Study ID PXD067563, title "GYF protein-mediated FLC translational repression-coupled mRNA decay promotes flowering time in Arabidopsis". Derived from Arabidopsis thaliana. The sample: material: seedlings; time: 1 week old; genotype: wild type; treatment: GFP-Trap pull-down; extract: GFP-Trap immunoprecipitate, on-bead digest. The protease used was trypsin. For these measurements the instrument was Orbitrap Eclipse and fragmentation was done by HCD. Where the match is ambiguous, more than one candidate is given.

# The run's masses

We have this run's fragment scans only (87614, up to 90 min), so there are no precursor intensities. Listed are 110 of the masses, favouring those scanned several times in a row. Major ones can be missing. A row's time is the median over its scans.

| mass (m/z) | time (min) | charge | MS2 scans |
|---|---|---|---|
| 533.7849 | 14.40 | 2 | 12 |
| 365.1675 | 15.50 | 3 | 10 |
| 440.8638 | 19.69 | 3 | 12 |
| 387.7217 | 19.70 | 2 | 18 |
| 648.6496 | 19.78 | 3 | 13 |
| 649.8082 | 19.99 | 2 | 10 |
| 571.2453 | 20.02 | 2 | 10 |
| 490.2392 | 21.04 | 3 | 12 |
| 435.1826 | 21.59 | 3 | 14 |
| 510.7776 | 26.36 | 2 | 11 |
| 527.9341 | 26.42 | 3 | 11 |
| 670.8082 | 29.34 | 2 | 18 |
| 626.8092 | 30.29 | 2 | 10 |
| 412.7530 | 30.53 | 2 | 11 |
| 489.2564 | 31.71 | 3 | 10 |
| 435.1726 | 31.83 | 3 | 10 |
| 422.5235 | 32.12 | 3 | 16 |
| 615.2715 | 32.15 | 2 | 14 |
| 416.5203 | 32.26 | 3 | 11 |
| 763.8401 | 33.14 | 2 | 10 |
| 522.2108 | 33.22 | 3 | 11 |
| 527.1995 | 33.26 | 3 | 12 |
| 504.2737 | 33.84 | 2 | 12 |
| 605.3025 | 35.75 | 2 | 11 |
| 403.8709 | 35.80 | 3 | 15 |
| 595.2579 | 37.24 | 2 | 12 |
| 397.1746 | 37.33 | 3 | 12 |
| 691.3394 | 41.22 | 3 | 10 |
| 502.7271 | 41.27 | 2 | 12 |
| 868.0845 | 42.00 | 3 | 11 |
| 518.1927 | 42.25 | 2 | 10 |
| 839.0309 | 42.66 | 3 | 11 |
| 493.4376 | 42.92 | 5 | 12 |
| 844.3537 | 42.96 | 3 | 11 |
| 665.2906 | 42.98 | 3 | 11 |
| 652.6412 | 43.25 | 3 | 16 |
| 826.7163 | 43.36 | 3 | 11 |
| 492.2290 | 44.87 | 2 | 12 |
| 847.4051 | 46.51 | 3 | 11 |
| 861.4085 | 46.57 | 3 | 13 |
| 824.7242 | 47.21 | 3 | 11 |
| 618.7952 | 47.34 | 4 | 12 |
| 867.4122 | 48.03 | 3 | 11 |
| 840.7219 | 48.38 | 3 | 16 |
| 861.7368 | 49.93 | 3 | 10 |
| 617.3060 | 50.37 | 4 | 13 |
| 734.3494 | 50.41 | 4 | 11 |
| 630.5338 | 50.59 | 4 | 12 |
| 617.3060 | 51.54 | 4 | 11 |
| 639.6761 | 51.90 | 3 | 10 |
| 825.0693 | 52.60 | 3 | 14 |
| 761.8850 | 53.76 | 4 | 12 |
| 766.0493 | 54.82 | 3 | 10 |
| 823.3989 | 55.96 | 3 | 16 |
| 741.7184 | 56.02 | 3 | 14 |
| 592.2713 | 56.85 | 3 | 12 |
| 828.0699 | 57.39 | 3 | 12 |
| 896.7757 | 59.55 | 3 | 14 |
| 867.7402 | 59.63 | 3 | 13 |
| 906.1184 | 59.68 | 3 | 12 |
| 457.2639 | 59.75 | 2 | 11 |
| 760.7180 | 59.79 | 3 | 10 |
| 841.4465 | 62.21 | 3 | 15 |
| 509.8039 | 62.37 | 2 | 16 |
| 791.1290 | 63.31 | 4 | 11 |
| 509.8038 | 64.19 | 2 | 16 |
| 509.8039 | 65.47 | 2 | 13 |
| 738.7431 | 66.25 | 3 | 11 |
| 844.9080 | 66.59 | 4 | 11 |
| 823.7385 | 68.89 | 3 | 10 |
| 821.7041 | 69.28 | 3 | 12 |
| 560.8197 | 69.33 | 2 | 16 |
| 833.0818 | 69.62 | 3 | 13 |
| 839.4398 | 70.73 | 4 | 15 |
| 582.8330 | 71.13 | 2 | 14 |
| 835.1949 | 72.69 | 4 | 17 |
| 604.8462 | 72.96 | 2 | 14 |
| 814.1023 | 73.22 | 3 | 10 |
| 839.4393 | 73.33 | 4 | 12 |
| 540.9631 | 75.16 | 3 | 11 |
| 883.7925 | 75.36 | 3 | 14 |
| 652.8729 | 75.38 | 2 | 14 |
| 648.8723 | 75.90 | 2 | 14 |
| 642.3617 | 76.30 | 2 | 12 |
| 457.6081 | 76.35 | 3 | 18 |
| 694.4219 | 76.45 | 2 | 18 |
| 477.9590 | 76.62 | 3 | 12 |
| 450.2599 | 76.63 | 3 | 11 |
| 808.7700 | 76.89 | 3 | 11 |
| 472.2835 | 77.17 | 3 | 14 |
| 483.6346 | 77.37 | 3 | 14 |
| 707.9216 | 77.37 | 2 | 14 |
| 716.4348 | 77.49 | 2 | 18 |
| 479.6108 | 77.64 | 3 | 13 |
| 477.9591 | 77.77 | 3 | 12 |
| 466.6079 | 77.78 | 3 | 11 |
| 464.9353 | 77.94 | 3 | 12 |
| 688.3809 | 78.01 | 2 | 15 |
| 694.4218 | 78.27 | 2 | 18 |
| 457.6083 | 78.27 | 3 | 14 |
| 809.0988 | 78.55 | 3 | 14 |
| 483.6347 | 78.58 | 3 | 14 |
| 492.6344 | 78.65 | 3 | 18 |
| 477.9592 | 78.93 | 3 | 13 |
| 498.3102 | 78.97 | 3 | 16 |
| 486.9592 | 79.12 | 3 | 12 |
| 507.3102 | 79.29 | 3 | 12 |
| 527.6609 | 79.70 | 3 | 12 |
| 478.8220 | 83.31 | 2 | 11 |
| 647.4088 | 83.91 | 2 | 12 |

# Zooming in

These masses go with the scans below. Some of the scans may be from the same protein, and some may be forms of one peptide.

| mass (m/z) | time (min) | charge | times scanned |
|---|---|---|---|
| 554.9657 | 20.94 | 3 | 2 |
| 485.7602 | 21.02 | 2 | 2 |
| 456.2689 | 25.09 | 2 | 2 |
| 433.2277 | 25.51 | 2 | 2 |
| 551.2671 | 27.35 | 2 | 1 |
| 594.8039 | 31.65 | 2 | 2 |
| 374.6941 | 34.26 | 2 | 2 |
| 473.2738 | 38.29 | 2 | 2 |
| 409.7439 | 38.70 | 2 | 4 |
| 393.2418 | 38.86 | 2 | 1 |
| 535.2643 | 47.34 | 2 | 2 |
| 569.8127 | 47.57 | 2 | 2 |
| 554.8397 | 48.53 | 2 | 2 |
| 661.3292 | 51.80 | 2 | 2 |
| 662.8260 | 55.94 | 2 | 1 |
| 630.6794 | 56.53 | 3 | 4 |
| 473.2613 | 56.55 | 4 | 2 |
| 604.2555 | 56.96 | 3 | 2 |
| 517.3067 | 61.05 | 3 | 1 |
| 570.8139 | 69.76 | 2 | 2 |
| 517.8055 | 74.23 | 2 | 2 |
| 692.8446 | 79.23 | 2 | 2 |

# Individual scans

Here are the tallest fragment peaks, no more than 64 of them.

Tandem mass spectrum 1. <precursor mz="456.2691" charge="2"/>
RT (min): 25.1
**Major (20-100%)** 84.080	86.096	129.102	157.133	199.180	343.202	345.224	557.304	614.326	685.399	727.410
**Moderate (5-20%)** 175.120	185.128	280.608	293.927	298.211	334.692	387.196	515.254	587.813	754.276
Annotated peaks: 86.096 [immonium L/I] | 157.133 [a2] | 175.120 [y1] | 185.128 [b2] | 298.211 [b3] | 387.196 [y3] | 515.254 [y4] | 614.326 [y5] | 727.410 [y6]
Shortlist:
#1 AIIVQPDR - 0.99
Protein: Pyruvate decarboxylase 2 (PDC2, Q9FFT4)

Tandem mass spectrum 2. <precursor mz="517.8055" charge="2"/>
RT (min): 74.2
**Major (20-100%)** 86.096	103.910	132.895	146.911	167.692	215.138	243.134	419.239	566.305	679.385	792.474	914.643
Annotated peaks: 86.096 [immonium L/I] | 215.138 [a2] | 243.134 [b2] | 419.239 [y3] | 566.305 [y4] | 679.385 [y5] | 792.474 [y6]
Shortlist:
#1 ELIIFPFR - 0.99
Protein: Cell division control protein 48 homolog B (CDC48B, Q9ZPR1)

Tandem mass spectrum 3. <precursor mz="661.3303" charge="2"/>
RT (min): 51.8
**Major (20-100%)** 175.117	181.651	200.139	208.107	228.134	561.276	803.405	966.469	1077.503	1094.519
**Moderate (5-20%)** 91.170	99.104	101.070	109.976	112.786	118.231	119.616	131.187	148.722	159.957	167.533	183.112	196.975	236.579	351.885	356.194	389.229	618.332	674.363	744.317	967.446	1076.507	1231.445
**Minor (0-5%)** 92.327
Annotated peaks: 101.070 [immonium Q] | 175.117 [y1] | 200.139 [a2] | 228.134 [b2] | 356.194 [b3] | 561.276 [y4] | 674.363 [y5] | 803.405 [y6] | 966.469 [y7] | 1076.507 [y8-H2O] | 1077.503 [y8-NH3] | 1094.519 [y8]
Shortlist:
#1 NIQYELAWER - 0.99
Protein: Small ribosomal subunit protein bS1c (RPS1, Q93VC7)

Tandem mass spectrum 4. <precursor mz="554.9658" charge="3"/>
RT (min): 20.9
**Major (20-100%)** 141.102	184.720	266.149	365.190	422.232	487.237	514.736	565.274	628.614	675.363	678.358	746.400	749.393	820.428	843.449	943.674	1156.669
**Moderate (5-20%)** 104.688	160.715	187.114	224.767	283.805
Annotated peaks: 365.190 [b3] | 422.232 [y8++] | 565.274 [b5] | 675.363 [y6] | 678.358 [b6] | 746.400 [y7] | 749.393 [b7] | 820.428 [b8] | 843.449 [y8]
Shortlist:
#1 NLHEALAAPAESSKPK - 0.90
Protein: Protein METHYLENE BLUE SENSITIVITY 2 (MBS2, Q9FFD8)

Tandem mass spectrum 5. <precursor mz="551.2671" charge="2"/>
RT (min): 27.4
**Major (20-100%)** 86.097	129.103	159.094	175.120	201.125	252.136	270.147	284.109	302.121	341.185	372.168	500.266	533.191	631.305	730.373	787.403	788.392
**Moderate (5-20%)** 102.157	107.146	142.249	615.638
Annotated peaks: 159.094 [immonium W] | 175.120 [y1] | 372.168 [b4] | 500.266 [y4] | 631.305 [y5] | 730.373 [y6] | 787.403 [y7]
Shortlist:
#1 AGWGVMTSHR - 0.99
Protein: Bifunctional enolase 2/transcriptional activator (ENO2, P25696)

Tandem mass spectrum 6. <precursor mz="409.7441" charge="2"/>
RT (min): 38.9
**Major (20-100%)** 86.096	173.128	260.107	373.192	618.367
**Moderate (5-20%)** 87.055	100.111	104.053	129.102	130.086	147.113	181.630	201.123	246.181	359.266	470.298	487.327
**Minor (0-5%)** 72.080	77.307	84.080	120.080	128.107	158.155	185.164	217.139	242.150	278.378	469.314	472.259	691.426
Annotated peaks: 72.080 [immonium V] | 84.080 [immonium K-NH3] | 86.096 [immonium L/I] | 104.053 [immonium M] | 129.102 [y1-H2O] | 130.086 [y1-NH3] | 147.113 [y1] | 173.128 [a2] | 201.123 [b2] | 242.150 [internal-QI] | 246.181 [y2] | 260.107 [internal-MQ] | 359.266 [y3] | 373.192 [internal-LMQ] | 469.314 [y4-H2O] | 470.298 [y4-NH3] | 472.259 [internal-MQIV] | 487.327 [y4] | 618.367 [y5]
Shortlist:
#1 SLMQIVK - 0.98
Protein: Probable phosphoribosylformylglycinamidine synthase, chloroplastic/mitochondrial (At1g74260, Q9M8D3)

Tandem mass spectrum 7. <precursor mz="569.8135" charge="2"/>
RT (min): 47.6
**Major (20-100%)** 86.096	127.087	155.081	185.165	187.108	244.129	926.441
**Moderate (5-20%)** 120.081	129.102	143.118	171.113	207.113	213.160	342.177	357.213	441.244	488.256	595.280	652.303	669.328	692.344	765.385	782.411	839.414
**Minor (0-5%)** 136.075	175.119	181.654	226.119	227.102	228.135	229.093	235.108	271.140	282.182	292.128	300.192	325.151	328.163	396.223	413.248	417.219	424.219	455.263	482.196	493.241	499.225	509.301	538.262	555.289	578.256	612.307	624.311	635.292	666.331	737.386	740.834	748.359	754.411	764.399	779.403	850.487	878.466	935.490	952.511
Annotated peaks: 86.096 [immonium L/I] | 127.087 [internal-GP-CO] | 143.118 [a2] | 155.081 [internal-GP] | 171.113 [b2] | 187.108 [y2] | 226.119 [y3-H2O] | 228.135 [b3] | 229.093 [internal-NN] | 244.129 [y3] | 271.140 [internal-VGN] | 325.151 [b4-NH3] | 328.163 [internal-NVN] | 342.177 [b4] | 357.213 [y4] | 413.248 [a5] | 424.219 [b5-NH3] | 441.244 [b5] | 455.263 [internal-NNII] | 538.262 [b6-NH3] | 555.289 [b6] | 652.303 [b7-NH3] | 669.328 [b7] | 764.399 [b8-H2O] | 765.385 [b8-NH3] | 782.411 [b8] | 878.466 [b9-NH3] | 935.490 [b10-NH3]
Shortlist:
#1 AVGNVNNIIGPA - 0.99
Protein: Bifunctional enolase 2/transcriptional activator (ENO2, P25696)

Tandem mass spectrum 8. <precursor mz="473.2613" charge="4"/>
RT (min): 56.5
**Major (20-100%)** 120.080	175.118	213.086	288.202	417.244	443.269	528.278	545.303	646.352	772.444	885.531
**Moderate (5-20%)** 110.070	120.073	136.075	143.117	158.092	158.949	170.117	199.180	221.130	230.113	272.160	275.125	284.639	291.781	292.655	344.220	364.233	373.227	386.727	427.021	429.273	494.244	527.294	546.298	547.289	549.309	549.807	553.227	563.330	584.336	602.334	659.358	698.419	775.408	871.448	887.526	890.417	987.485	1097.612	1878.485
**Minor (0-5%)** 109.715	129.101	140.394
Annotated peaks: 110.070 [immonium H] | 120.080 [immonium F] | 158.092 [y1-NH3] | 175.118 [y1] | 199.180 [a2] | 213.086 [internal-PD] | 230.113 [internal-TQ] | 272.160 [internal-TIG] | 275.125 [internal-HH] | 288.202 [y2] | 364.233 [b3] | 386.727 [b7++] | 417.244 [y3] | 443.269 [b8++] | 494.244 [y8-H2O++] | 527.294 [y4-H2O] | 528.278 [y4-NH3] | 545.303 [y4] | 549.309 [b10++] | 549.807 [b10++ isotope] | 584.336 [b5-H2O] | 602.334 [b5] | 646.352 [y5] | 772.444 [b7] | 775.408 [y6-H2O] | 885.531 [b8] | 987.485 [y8-H2O] | 1097.612 [b10]
Shortlist:
#1 ILHHTIGLPDFTQELR - 0.99
Protein: Pyruvate decarboxylase 2 (PDC2, Q9FFT4)

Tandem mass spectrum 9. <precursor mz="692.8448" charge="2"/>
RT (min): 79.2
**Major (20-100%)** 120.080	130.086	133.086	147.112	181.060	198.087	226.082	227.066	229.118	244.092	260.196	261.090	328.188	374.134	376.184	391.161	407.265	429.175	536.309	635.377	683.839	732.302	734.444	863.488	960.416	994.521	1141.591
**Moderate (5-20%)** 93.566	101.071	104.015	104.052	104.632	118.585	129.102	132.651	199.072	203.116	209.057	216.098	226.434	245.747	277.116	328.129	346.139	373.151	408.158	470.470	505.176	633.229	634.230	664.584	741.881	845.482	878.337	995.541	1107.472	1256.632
Annotated peaks: 101.071 [a1] | 104.052 [immonium M] | 120.080 [immonium F] | 129.102 [y1-H2O] | 130.086 [y1-NH3] | 147.112 [y1] | 216.098 [a2] | 226.082 [b2-H2O] | 227.066 [b2-NH3] | 229.118 [internal-EV] | 244.092 [b2] | 260.196 [y2] | 261.090 [internal-ME] | 277.116 [internal-EF] | 328.188 [internal-EVV] | 373.151 [b3-H2O] | 374.134 [b3-NH3] | 376.184 [internal-VEF] | 391.161 [b3] | 407.265 [y3] | 408.158 [internal-FME] | 505.176 [b4-NH3] | 536.309 [y4] | 633.229 [b5-H2O] | 635.377 [y5] | 683.839 [precursor-H2O++] | 732.302 [b6-H2O] | 734.444 [y6] | 845.482 [y7-H2O] | 863.488 [y7] | 960.416 [b8-H2O] | 994.521 [y8] | 1107.472 [b9-H2O] | 1141.591 [y9] | 1256.632 [y10]
Shortlist:
#1 QDFMEVVEFLK - 0.99
Protein: ATP-dependent zinc metalloprotease FTSH 2, chloroplastic (FTSH2, O80860) (or a close relative)

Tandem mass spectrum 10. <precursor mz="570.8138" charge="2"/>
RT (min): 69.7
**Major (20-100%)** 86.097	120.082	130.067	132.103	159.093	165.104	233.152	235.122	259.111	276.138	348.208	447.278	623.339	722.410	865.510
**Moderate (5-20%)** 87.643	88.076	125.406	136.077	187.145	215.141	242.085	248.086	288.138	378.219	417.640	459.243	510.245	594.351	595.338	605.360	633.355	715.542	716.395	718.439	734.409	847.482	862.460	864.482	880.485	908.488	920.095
Annotated peaks: 86.097 [immonium L/I] | 120.082 [immonium F] | 132.103 [y1] | 159.093 [immonium W] | 215.141 [y2-H2O] | 233.152 [y2] | 235.122 [internal-PH] | 259.111 [b2-NH3] | 276.138 [b2] | 288.138 [internal-WT] | 348.208 [internal-PHL] | 447.278 [internal-PHLV] | 623.339 [b5] | 633.355 [internal-PHLVW] | 722.410 [b6] | 734.409 [internal-PHLVWT] | 865.510 [y7] | 908.488 [b7]
Shortlist:
#1 FQPHLVWTL - 0.99
Protein: Thiosulfate/3-mercaptopyruvate sulfurtransferase 1, mitochondrial (STR1, O64530)

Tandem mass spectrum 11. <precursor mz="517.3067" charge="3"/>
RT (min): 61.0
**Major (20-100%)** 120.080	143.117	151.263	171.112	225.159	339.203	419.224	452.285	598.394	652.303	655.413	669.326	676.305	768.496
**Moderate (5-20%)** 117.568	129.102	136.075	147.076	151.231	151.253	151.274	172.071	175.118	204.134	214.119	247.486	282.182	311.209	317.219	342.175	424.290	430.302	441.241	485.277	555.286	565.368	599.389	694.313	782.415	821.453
Relative to scan 7, this peptide measures about 411.29 Da heavier. Shared peaks include scan 7's b2, b4, b5, b6, b7 and b8. Moved by the same mass: scan 7's y2 to 598.394 (y6 here), y3 to 655.413 (y7 here), y4 to 768.496 (y8 here).
Annotated peaks: 129.102 [y1-H2O] | 143.117 [a2] | 171.112 [b2] | 172.071 [internal-GN] | 204.134 [y2] | 214.119 [internal-NV] | 282.182 [internal-PAL] | 317.219 [y3] | 339.203 [internal-IGPA] | 342.175 [b4] | 430.302 [y4] | 441.241 [b5] | 452.285 [internal-PALIG] | 555.286 [b6] | 598.394 [y6] | 652.303 [b7-NH3] | 655.413 [y7] | 669.326 [b7] | 768.496 [y8] | 782.415 [b8]
Shortlist:
#1 AVGNVNNIIGPALIGK - 0.99
Protein: Bifunctional enolase 2/transcriptional activator (ENO2, P25696)

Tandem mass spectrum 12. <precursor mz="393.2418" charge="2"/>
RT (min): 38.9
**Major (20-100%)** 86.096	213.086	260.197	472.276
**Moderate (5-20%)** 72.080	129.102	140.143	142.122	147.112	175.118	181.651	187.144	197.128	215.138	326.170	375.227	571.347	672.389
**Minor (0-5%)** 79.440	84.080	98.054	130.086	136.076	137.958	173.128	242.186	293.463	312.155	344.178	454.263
Annotated peaks: 72.080 [immonium V] | 84.080 [immonium K-NH3] | 86.096 [immonium L/I] | 129.102 [y1-H2O] | 130.086 [y1-NH3] | 147.112 [y1] | 187.144 [a2] | 197.128 [b2-H2O] | 213.086 [internal-PD] | 215.138 [b2] | 242.186 [y2-H2O] | 260.197 [y2] | 312.155 [internal-VPD] | 326.170 [internal-PDL] | 375.227 [y3] | 454.263 [y4-H2O] | 472.276 [y4] | 571.347 [y5] | 672.389 [y6]
Shortlist:
#1 ITVPDLK - 0.99
Protein: Protein METHYLENE BLUE SENSITIVITY 2 (MBS2, Q9FFD8)

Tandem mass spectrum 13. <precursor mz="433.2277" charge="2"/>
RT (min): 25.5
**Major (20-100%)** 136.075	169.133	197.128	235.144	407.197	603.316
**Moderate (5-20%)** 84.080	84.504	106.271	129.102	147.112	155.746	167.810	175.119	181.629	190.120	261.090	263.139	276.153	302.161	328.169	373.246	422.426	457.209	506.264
Annotated peaks: 84.080 [immonium K-NH3] | 129.102 [y1-H2O] | 136.075 [immonium Y] | 147.112 [y1] | 169.133 [internal-VP-CO] | 197.128 [internal-VP] | 235.144 [a2] | 261.090 [internal-ME] | 263.139 [b2] | 276.153 [y2] | 302.161 [y5++] | 328.169 [internal-PVM] | 407.197 [y3] | 457.209 [internal-PVME] | 506.264 [y4] | 603.316 [y5]
Shortlist:
#1 YVPVMEK - 0.98
Protein: Probable phosphoribosylformylglycinamidine synthase, chloroplastic/mitochondrial (At1g74260, Q9M8D3)

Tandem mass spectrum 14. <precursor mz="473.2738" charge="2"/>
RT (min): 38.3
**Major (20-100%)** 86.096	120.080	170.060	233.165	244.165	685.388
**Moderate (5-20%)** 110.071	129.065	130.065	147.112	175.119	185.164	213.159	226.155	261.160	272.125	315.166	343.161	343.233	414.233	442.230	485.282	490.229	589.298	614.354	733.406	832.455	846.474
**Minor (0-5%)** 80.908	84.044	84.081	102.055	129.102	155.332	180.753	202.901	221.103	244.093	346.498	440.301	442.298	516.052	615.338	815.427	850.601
Annotated peaks: 84.081 [immonium K-NH3] | 86.096 [immonium L/I] | 120.080 [immonium F] | 129.065 [internal-AG] | 129.102 [y1-H2O] | 147.112 [y1] | 226.155 [y2-H2O] | 233.165 [a2] | 244.093 [internal-AGD] | 244.165 [y2] | 261.160 [b2] | 272.125 [internal-GDV] | 343.161 [internal-AGDV] | 343.233 [y3] | 442.298 [y4] | 614.354 [y6] | 685.388 [y7] | 815.427 [y8-NH3] | 832.455 [y8]
Shortlist:
#1 IFAGDVVPK - 0.99
Protein: CBBY-like protein (CBBY, Q94K71)

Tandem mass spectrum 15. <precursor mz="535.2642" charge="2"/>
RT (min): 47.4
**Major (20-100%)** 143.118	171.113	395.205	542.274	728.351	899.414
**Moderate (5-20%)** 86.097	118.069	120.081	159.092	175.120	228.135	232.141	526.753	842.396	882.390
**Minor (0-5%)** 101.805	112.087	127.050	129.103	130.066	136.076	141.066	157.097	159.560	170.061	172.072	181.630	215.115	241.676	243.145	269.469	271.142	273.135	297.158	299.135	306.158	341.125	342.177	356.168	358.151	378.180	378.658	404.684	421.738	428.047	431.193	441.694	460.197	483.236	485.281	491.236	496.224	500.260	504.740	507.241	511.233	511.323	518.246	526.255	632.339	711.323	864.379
Annotated peaks: 112.087 [immonium R-NH3] | 120.081 [immonium F] | 129.103 [internal-VG-CO] | 136.076 [immonium Y] | 143.118 [a2] | 157.097 [internal-VG] | 159.092 [immonium W] | 171.113 [b2] | 172.072 [internal-GN] | 175.120 [y1] | 215.115 [y2-NH3] | 228.135 [b3] | 232.141 [y2] | 271.142 [internal-VGN] | 342.177 [b4] | 356.168 [y5-NH3++] | 358.151 [internal-GNW] | 378.180 [y3-NH3] | 395.205 [y3] | 491.236 [y8-NH3++] | 511.233 [b5-NH3] | 526.255 [precursor-H2O++] | 526.753 [precursor-NH3++] | 542.274 [y4] | 711.323 [y5-NH3] | 728.351 [y5] | 842.396 [y6] | 882.390 [y7-NH3] | 899.414 [y7]
Shortlist:
#1 AVGNWFYGR - 0.99
Protein: Pectin acetylesterase 7 (PAE7, Q940J8)

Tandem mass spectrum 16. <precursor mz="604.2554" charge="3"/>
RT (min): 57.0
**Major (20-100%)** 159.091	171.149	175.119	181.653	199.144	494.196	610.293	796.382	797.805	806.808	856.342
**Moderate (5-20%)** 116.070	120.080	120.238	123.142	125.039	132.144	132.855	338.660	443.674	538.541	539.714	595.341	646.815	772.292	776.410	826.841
Annotated peaks: 159.091 [immonium W] | 171.149 [a2] | 175.119 [y1] | 199.144 [b2] | 610.293 [y5] | 772.292 [b6] | 797.805 [y12-H2O++] | 806.808 [y12++] | 856.342 [y13++]
Shortlist:
#1 VVAWYDNEWGYSQR and a calcium ion in place of two protons (+37.947 Da), position not fixed by the fragments - 0.40
Protein: Glyceraldehyde-3-phosphate dehydrogenase GAPB, chloroplastic (GAPB, P25857), if the peptide is right

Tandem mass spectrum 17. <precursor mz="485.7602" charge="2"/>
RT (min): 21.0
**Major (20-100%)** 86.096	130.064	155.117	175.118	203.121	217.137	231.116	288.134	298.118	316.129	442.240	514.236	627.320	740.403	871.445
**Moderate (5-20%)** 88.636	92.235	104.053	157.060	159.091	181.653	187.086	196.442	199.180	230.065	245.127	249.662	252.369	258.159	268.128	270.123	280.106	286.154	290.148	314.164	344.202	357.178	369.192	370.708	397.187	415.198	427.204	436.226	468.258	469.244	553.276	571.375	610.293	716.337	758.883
Annotated peaks: 86.096 [immonium L/I] | 104.053 [immonium M] | 175.118 [y1] | 203.121 [a2] | 231.116 [b2] | 290.148 [y2] | 314.164 [y5++] | 344.202 [b3] | 370.708 [y6++] | 427.204 [y3] | 436.226 [y7++] | 514.236 [y4] | 610.293 [y5-NH3] | 627.320 [y5] | 740.403 [y6] | 871.445 [y7]
Shortlist:
#1 VMILSHDR - 0.99
Protein: Small ribosomal subunit protein bS1c (RPS1, Q93VC7)

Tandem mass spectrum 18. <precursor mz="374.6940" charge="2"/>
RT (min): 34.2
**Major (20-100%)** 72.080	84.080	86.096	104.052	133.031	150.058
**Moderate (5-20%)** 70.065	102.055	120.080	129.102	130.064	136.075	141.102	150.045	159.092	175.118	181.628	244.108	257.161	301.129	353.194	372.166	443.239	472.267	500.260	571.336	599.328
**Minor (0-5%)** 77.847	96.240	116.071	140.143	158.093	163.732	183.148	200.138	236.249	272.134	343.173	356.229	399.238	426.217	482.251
Annotated peaks: 72.080 [immonium V] | 84.080 [immonium K-NH3] | 104.052 [immonium M] | 150.058 [y1] | 159.092 [immonium W] | 200.138 [b2] | 244.108 [internal-GW] | 257.161 [b3] | 301.129 [internal-GWG] | 343.173 [internal-WGV] | 372.166 [internal-AGWG] | 426.217 [b4-NH3] | 443.239 [b4] | 472.267 [a5] | 482.251 [b5-H2O] | 500.260 [b5] | 571.336 [a6] | 599.328 [b6]
Shortlist:
#1 KAGWGVM - 0.95
Protein: Bifunctional enolase 2/transcriptional activator (ENO2, P25696)

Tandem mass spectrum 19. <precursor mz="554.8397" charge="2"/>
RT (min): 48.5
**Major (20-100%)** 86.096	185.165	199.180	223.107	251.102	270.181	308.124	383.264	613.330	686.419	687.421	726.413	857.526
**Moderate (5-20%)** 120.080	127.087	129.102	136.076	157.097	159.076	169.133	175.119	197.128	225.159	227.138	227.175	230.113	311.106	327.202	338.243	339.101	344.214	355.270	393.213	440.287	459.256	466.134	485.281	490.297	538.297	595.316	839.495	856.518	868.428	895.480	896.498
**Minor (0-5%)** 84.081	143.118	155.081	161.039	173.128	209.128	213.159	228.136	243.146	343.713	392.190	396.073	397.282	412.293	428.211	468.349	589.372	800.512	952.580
Annotated peaks: 84.081 [immonium K-NH3] | 86.096 [immonium L/I] | 129.102 [a2] | 157.097 [b2] | 270.181 [b3] | 355.270 [a4] | 383.264 [b4] | 397.282 [internal-LLIG] | 459.256 [y5] | 538.297 [y6-H2O] | 595.316 [y7-H2O] | 613.330 [y7] | 726.413 [y8] | 839.495 [y9] | 952.580 [y10]
Shortlist:
#1 GVLLIGPPGTGK - 0.90
Protein: ATP-dependent zinc metalloprotease FTSH 2, chloroplastic (FTSH2, O80860)
Probably mixed in: SYGLPVITTR, charge 2, m/z 553.81; its peaks: 175.119 [y1] | 251.102 [b2] | 308.124 [b3] | 490.297 [y4] | 686.419 [y6] | 856.518 [y8]

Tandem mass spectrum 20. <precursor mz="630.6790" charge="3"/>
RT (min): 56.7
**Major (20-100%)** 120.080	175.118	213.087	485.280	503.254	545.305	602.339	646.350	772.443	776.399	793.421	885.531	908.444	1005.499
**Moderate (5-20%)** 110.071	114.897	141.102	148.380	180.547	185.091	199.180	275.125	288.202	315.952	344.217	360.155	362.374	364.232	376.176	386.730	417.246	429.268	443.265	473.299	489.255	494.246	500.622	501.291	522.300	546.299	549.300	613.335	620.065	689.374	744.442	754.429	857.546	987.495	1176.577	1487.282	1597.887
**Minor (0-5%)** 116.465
The same neutral mass as scan 8, in a different charge state and at about the same time. Shared peaks include scan 8's b8, b8++, b10++, y1, y2, y3, y4 and y5.
Annotated peaks: 110.071 [immonium H] | 120.080 [immonium F] | 175.118 [y1] | 185.091 [internal-PD-CO] | 199.180 [a2] | 213.087 [internal-PD] | 275.125 [internal-HH] | 288.202 [y2] | 360.155 [internal-PDF] | 364.232 [b3] | 386.730 [b7++] | 417.246 [y3] | 443.265 [b8++] | 473.299 [a4] | 489.255 [internal-LHHT] | 494.246 [y8-H2O++] | 501.291 [b4] | 503.254 [y8++] | 545.305 [y4] | 549.300 [b10++] | 602.339 [b5] | 646.350 [y5] | 754.429 [b7-H2O] | 772.443 [b7] | 776.399 [y6-NH3] | 793.421 [y6] | 885.531 [b8] | 908.444 [y7] | 987.495 [y8-H2O] | 1005.499 [y8]
Shortlist:
#1 ILHHTIGLPDFTQELR - 0.99
Protein: Pyruvate decarboxylase 2 (PDC2, Q9FFT4)

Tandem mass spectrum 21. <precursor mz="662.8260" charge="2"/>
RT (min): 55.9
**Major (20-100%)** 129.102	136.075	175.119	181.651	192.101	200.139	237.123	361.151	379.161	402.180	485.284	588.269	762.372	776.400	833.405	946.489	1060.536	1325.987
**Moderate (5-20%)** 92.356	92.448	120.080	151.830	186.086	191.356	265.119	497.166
Annotated peaks: 136.075 [immonium Y] | 175.119 [y1] | 237.123 [a2] | 265.119 [b2] | 361.151 [b3-H2O] | 379.161 [b3] | 402.180 [internal-TWN] | 762.372 [y5] | 833.405 [y6] | 946.489 [y7] | 1060.536 [y8]
Shortlist:
#1 YTNLATWNWR - 0.99
Protein: Omega-6 fatty acid desaturase, chloroplastic (FAD6, P46312)

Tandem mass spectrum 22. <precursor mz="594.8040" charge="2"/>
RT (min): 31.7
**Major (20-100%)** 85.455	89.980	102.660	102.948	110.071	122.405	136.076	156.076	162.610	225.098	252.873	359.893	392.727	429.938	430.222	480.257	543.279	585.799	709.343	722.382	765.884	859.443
Annotated peaks: 110.071 [immonium H] | 430.222 [y7++] | 480.257 [y4] | 585.799 [precursor-H2O++] | 709.343 [b6] | 722.382 [y6] | 859.443 [y7]
Shortlist:
#1 ETVHELFGTR - 0.90
Protein: Solanesyl diphosphate synthase 1, chloroplastic (SPS1, Q8S948) (or a close relative)

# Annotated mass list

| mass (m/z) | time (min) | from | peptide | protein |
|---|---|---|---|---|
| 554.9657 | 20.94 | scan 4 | NLHEALAAPAESSKPK | MBS2 |
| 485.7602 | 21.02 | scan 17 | VMILSHDR | RPS1 |
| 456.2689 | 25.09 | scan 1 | AIIVQPDR | PDC2 |
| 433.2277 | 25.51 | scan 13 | YVPVMEK | At1g74260 |
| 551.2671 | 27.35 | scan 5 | AGWGVMTSHR | ENO2 |
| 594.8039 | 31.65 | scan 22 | ETVHELFGTR | SPS1 (or a close relative) |
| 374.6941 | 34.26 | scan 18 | KAGWGVM | ENO2 |
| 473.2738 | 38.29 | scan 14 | IFAGDVVPK | CBBY |
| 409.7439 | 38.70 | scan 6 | SLMQIVK | At1g74260 |
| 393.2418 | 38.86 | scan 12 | ITVPDLK | MBS2 |
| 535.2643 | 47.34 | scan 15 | AVGNWFYGR | PAE7 |
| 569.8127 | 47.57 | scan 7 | AVGNVNNIIGPA | ENO2 |
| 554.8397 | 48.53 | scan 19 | GVLLIGPPGTGK | FTSH2 |
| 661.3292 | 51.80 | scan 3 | NIQYELAWER | RPS1 |
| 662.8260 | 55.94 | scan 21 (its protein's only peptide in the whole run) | YTNLATWNWR | FAD6 (rests on one peptide) |
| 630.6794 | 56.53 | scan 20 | ILHHTIGLPDFTQELR | PDC2 |
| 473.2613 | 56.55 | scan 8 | ILHHTIGLPDFTQELR | PDC2 |
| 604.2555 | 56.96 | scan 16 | VVAWYDNEWGYSQR + a calcium ion in place of two protons (+37.947 Da) (site open) (only a guess) | GAPB, if the peptide is right |
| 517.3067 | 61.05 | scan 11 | AVGNVNNIIGPALIGK | ENO2 |
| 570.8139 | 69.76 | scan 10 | FQPHLVWTL | STR1 |
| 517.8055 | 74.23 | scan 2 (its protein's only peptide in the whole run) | ELIIFPFR | CDC48B (rests on one peptide) |
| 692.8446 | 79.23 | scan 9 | QDFMEVVEFLK | FTSH2 (or a close relative) |

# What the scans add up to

- Scans 1, 8 and 20: 2 peptides of Pyruvate decarboxylase 2 (PDC2, Q9FFT4). These scans cover residues 153-168 and 348-355 of its 607 residues.
- Scans 3 and 17: 2 peptides of Small ribosomal subunit protein bS1c (RPS1, Q93VC7). These scans cover residues 170-179 and 315-322 of its 416 residues.
- Scans 4 and 12: 2 peptides of Protein METHYLENE BLUE SENSITIVITY 2 (MBS2, Q9FFD8). These scans cover residues 54-60 and 80-95 of its 104 residues.
- Scans 5, 7, 11 and 18: 4 peptides of Bifunctional enolase 2/transcriptional activator (ENO2, P25696). These scans cover residues 66-81 and 371-381 of its 444 residues.
- Scans 6 and 13: 2 peptides of Probable phosphoribosylformylglycinamidine synthase, chloroplastic/mitochondrial (At1g74260, Q9M8D3). These scans cover residues 257-263 and 334-340 of its 1407 residues.
- Scans 9 and 19: 2 peptides of ATP-dependent zinc metalloprotease FTSH 2, chloroplastic (FTSH2, O80860). These scans cover residues 237-247 and 262-273 of its 695 residues. 1 of the peptides could also come from a close relative.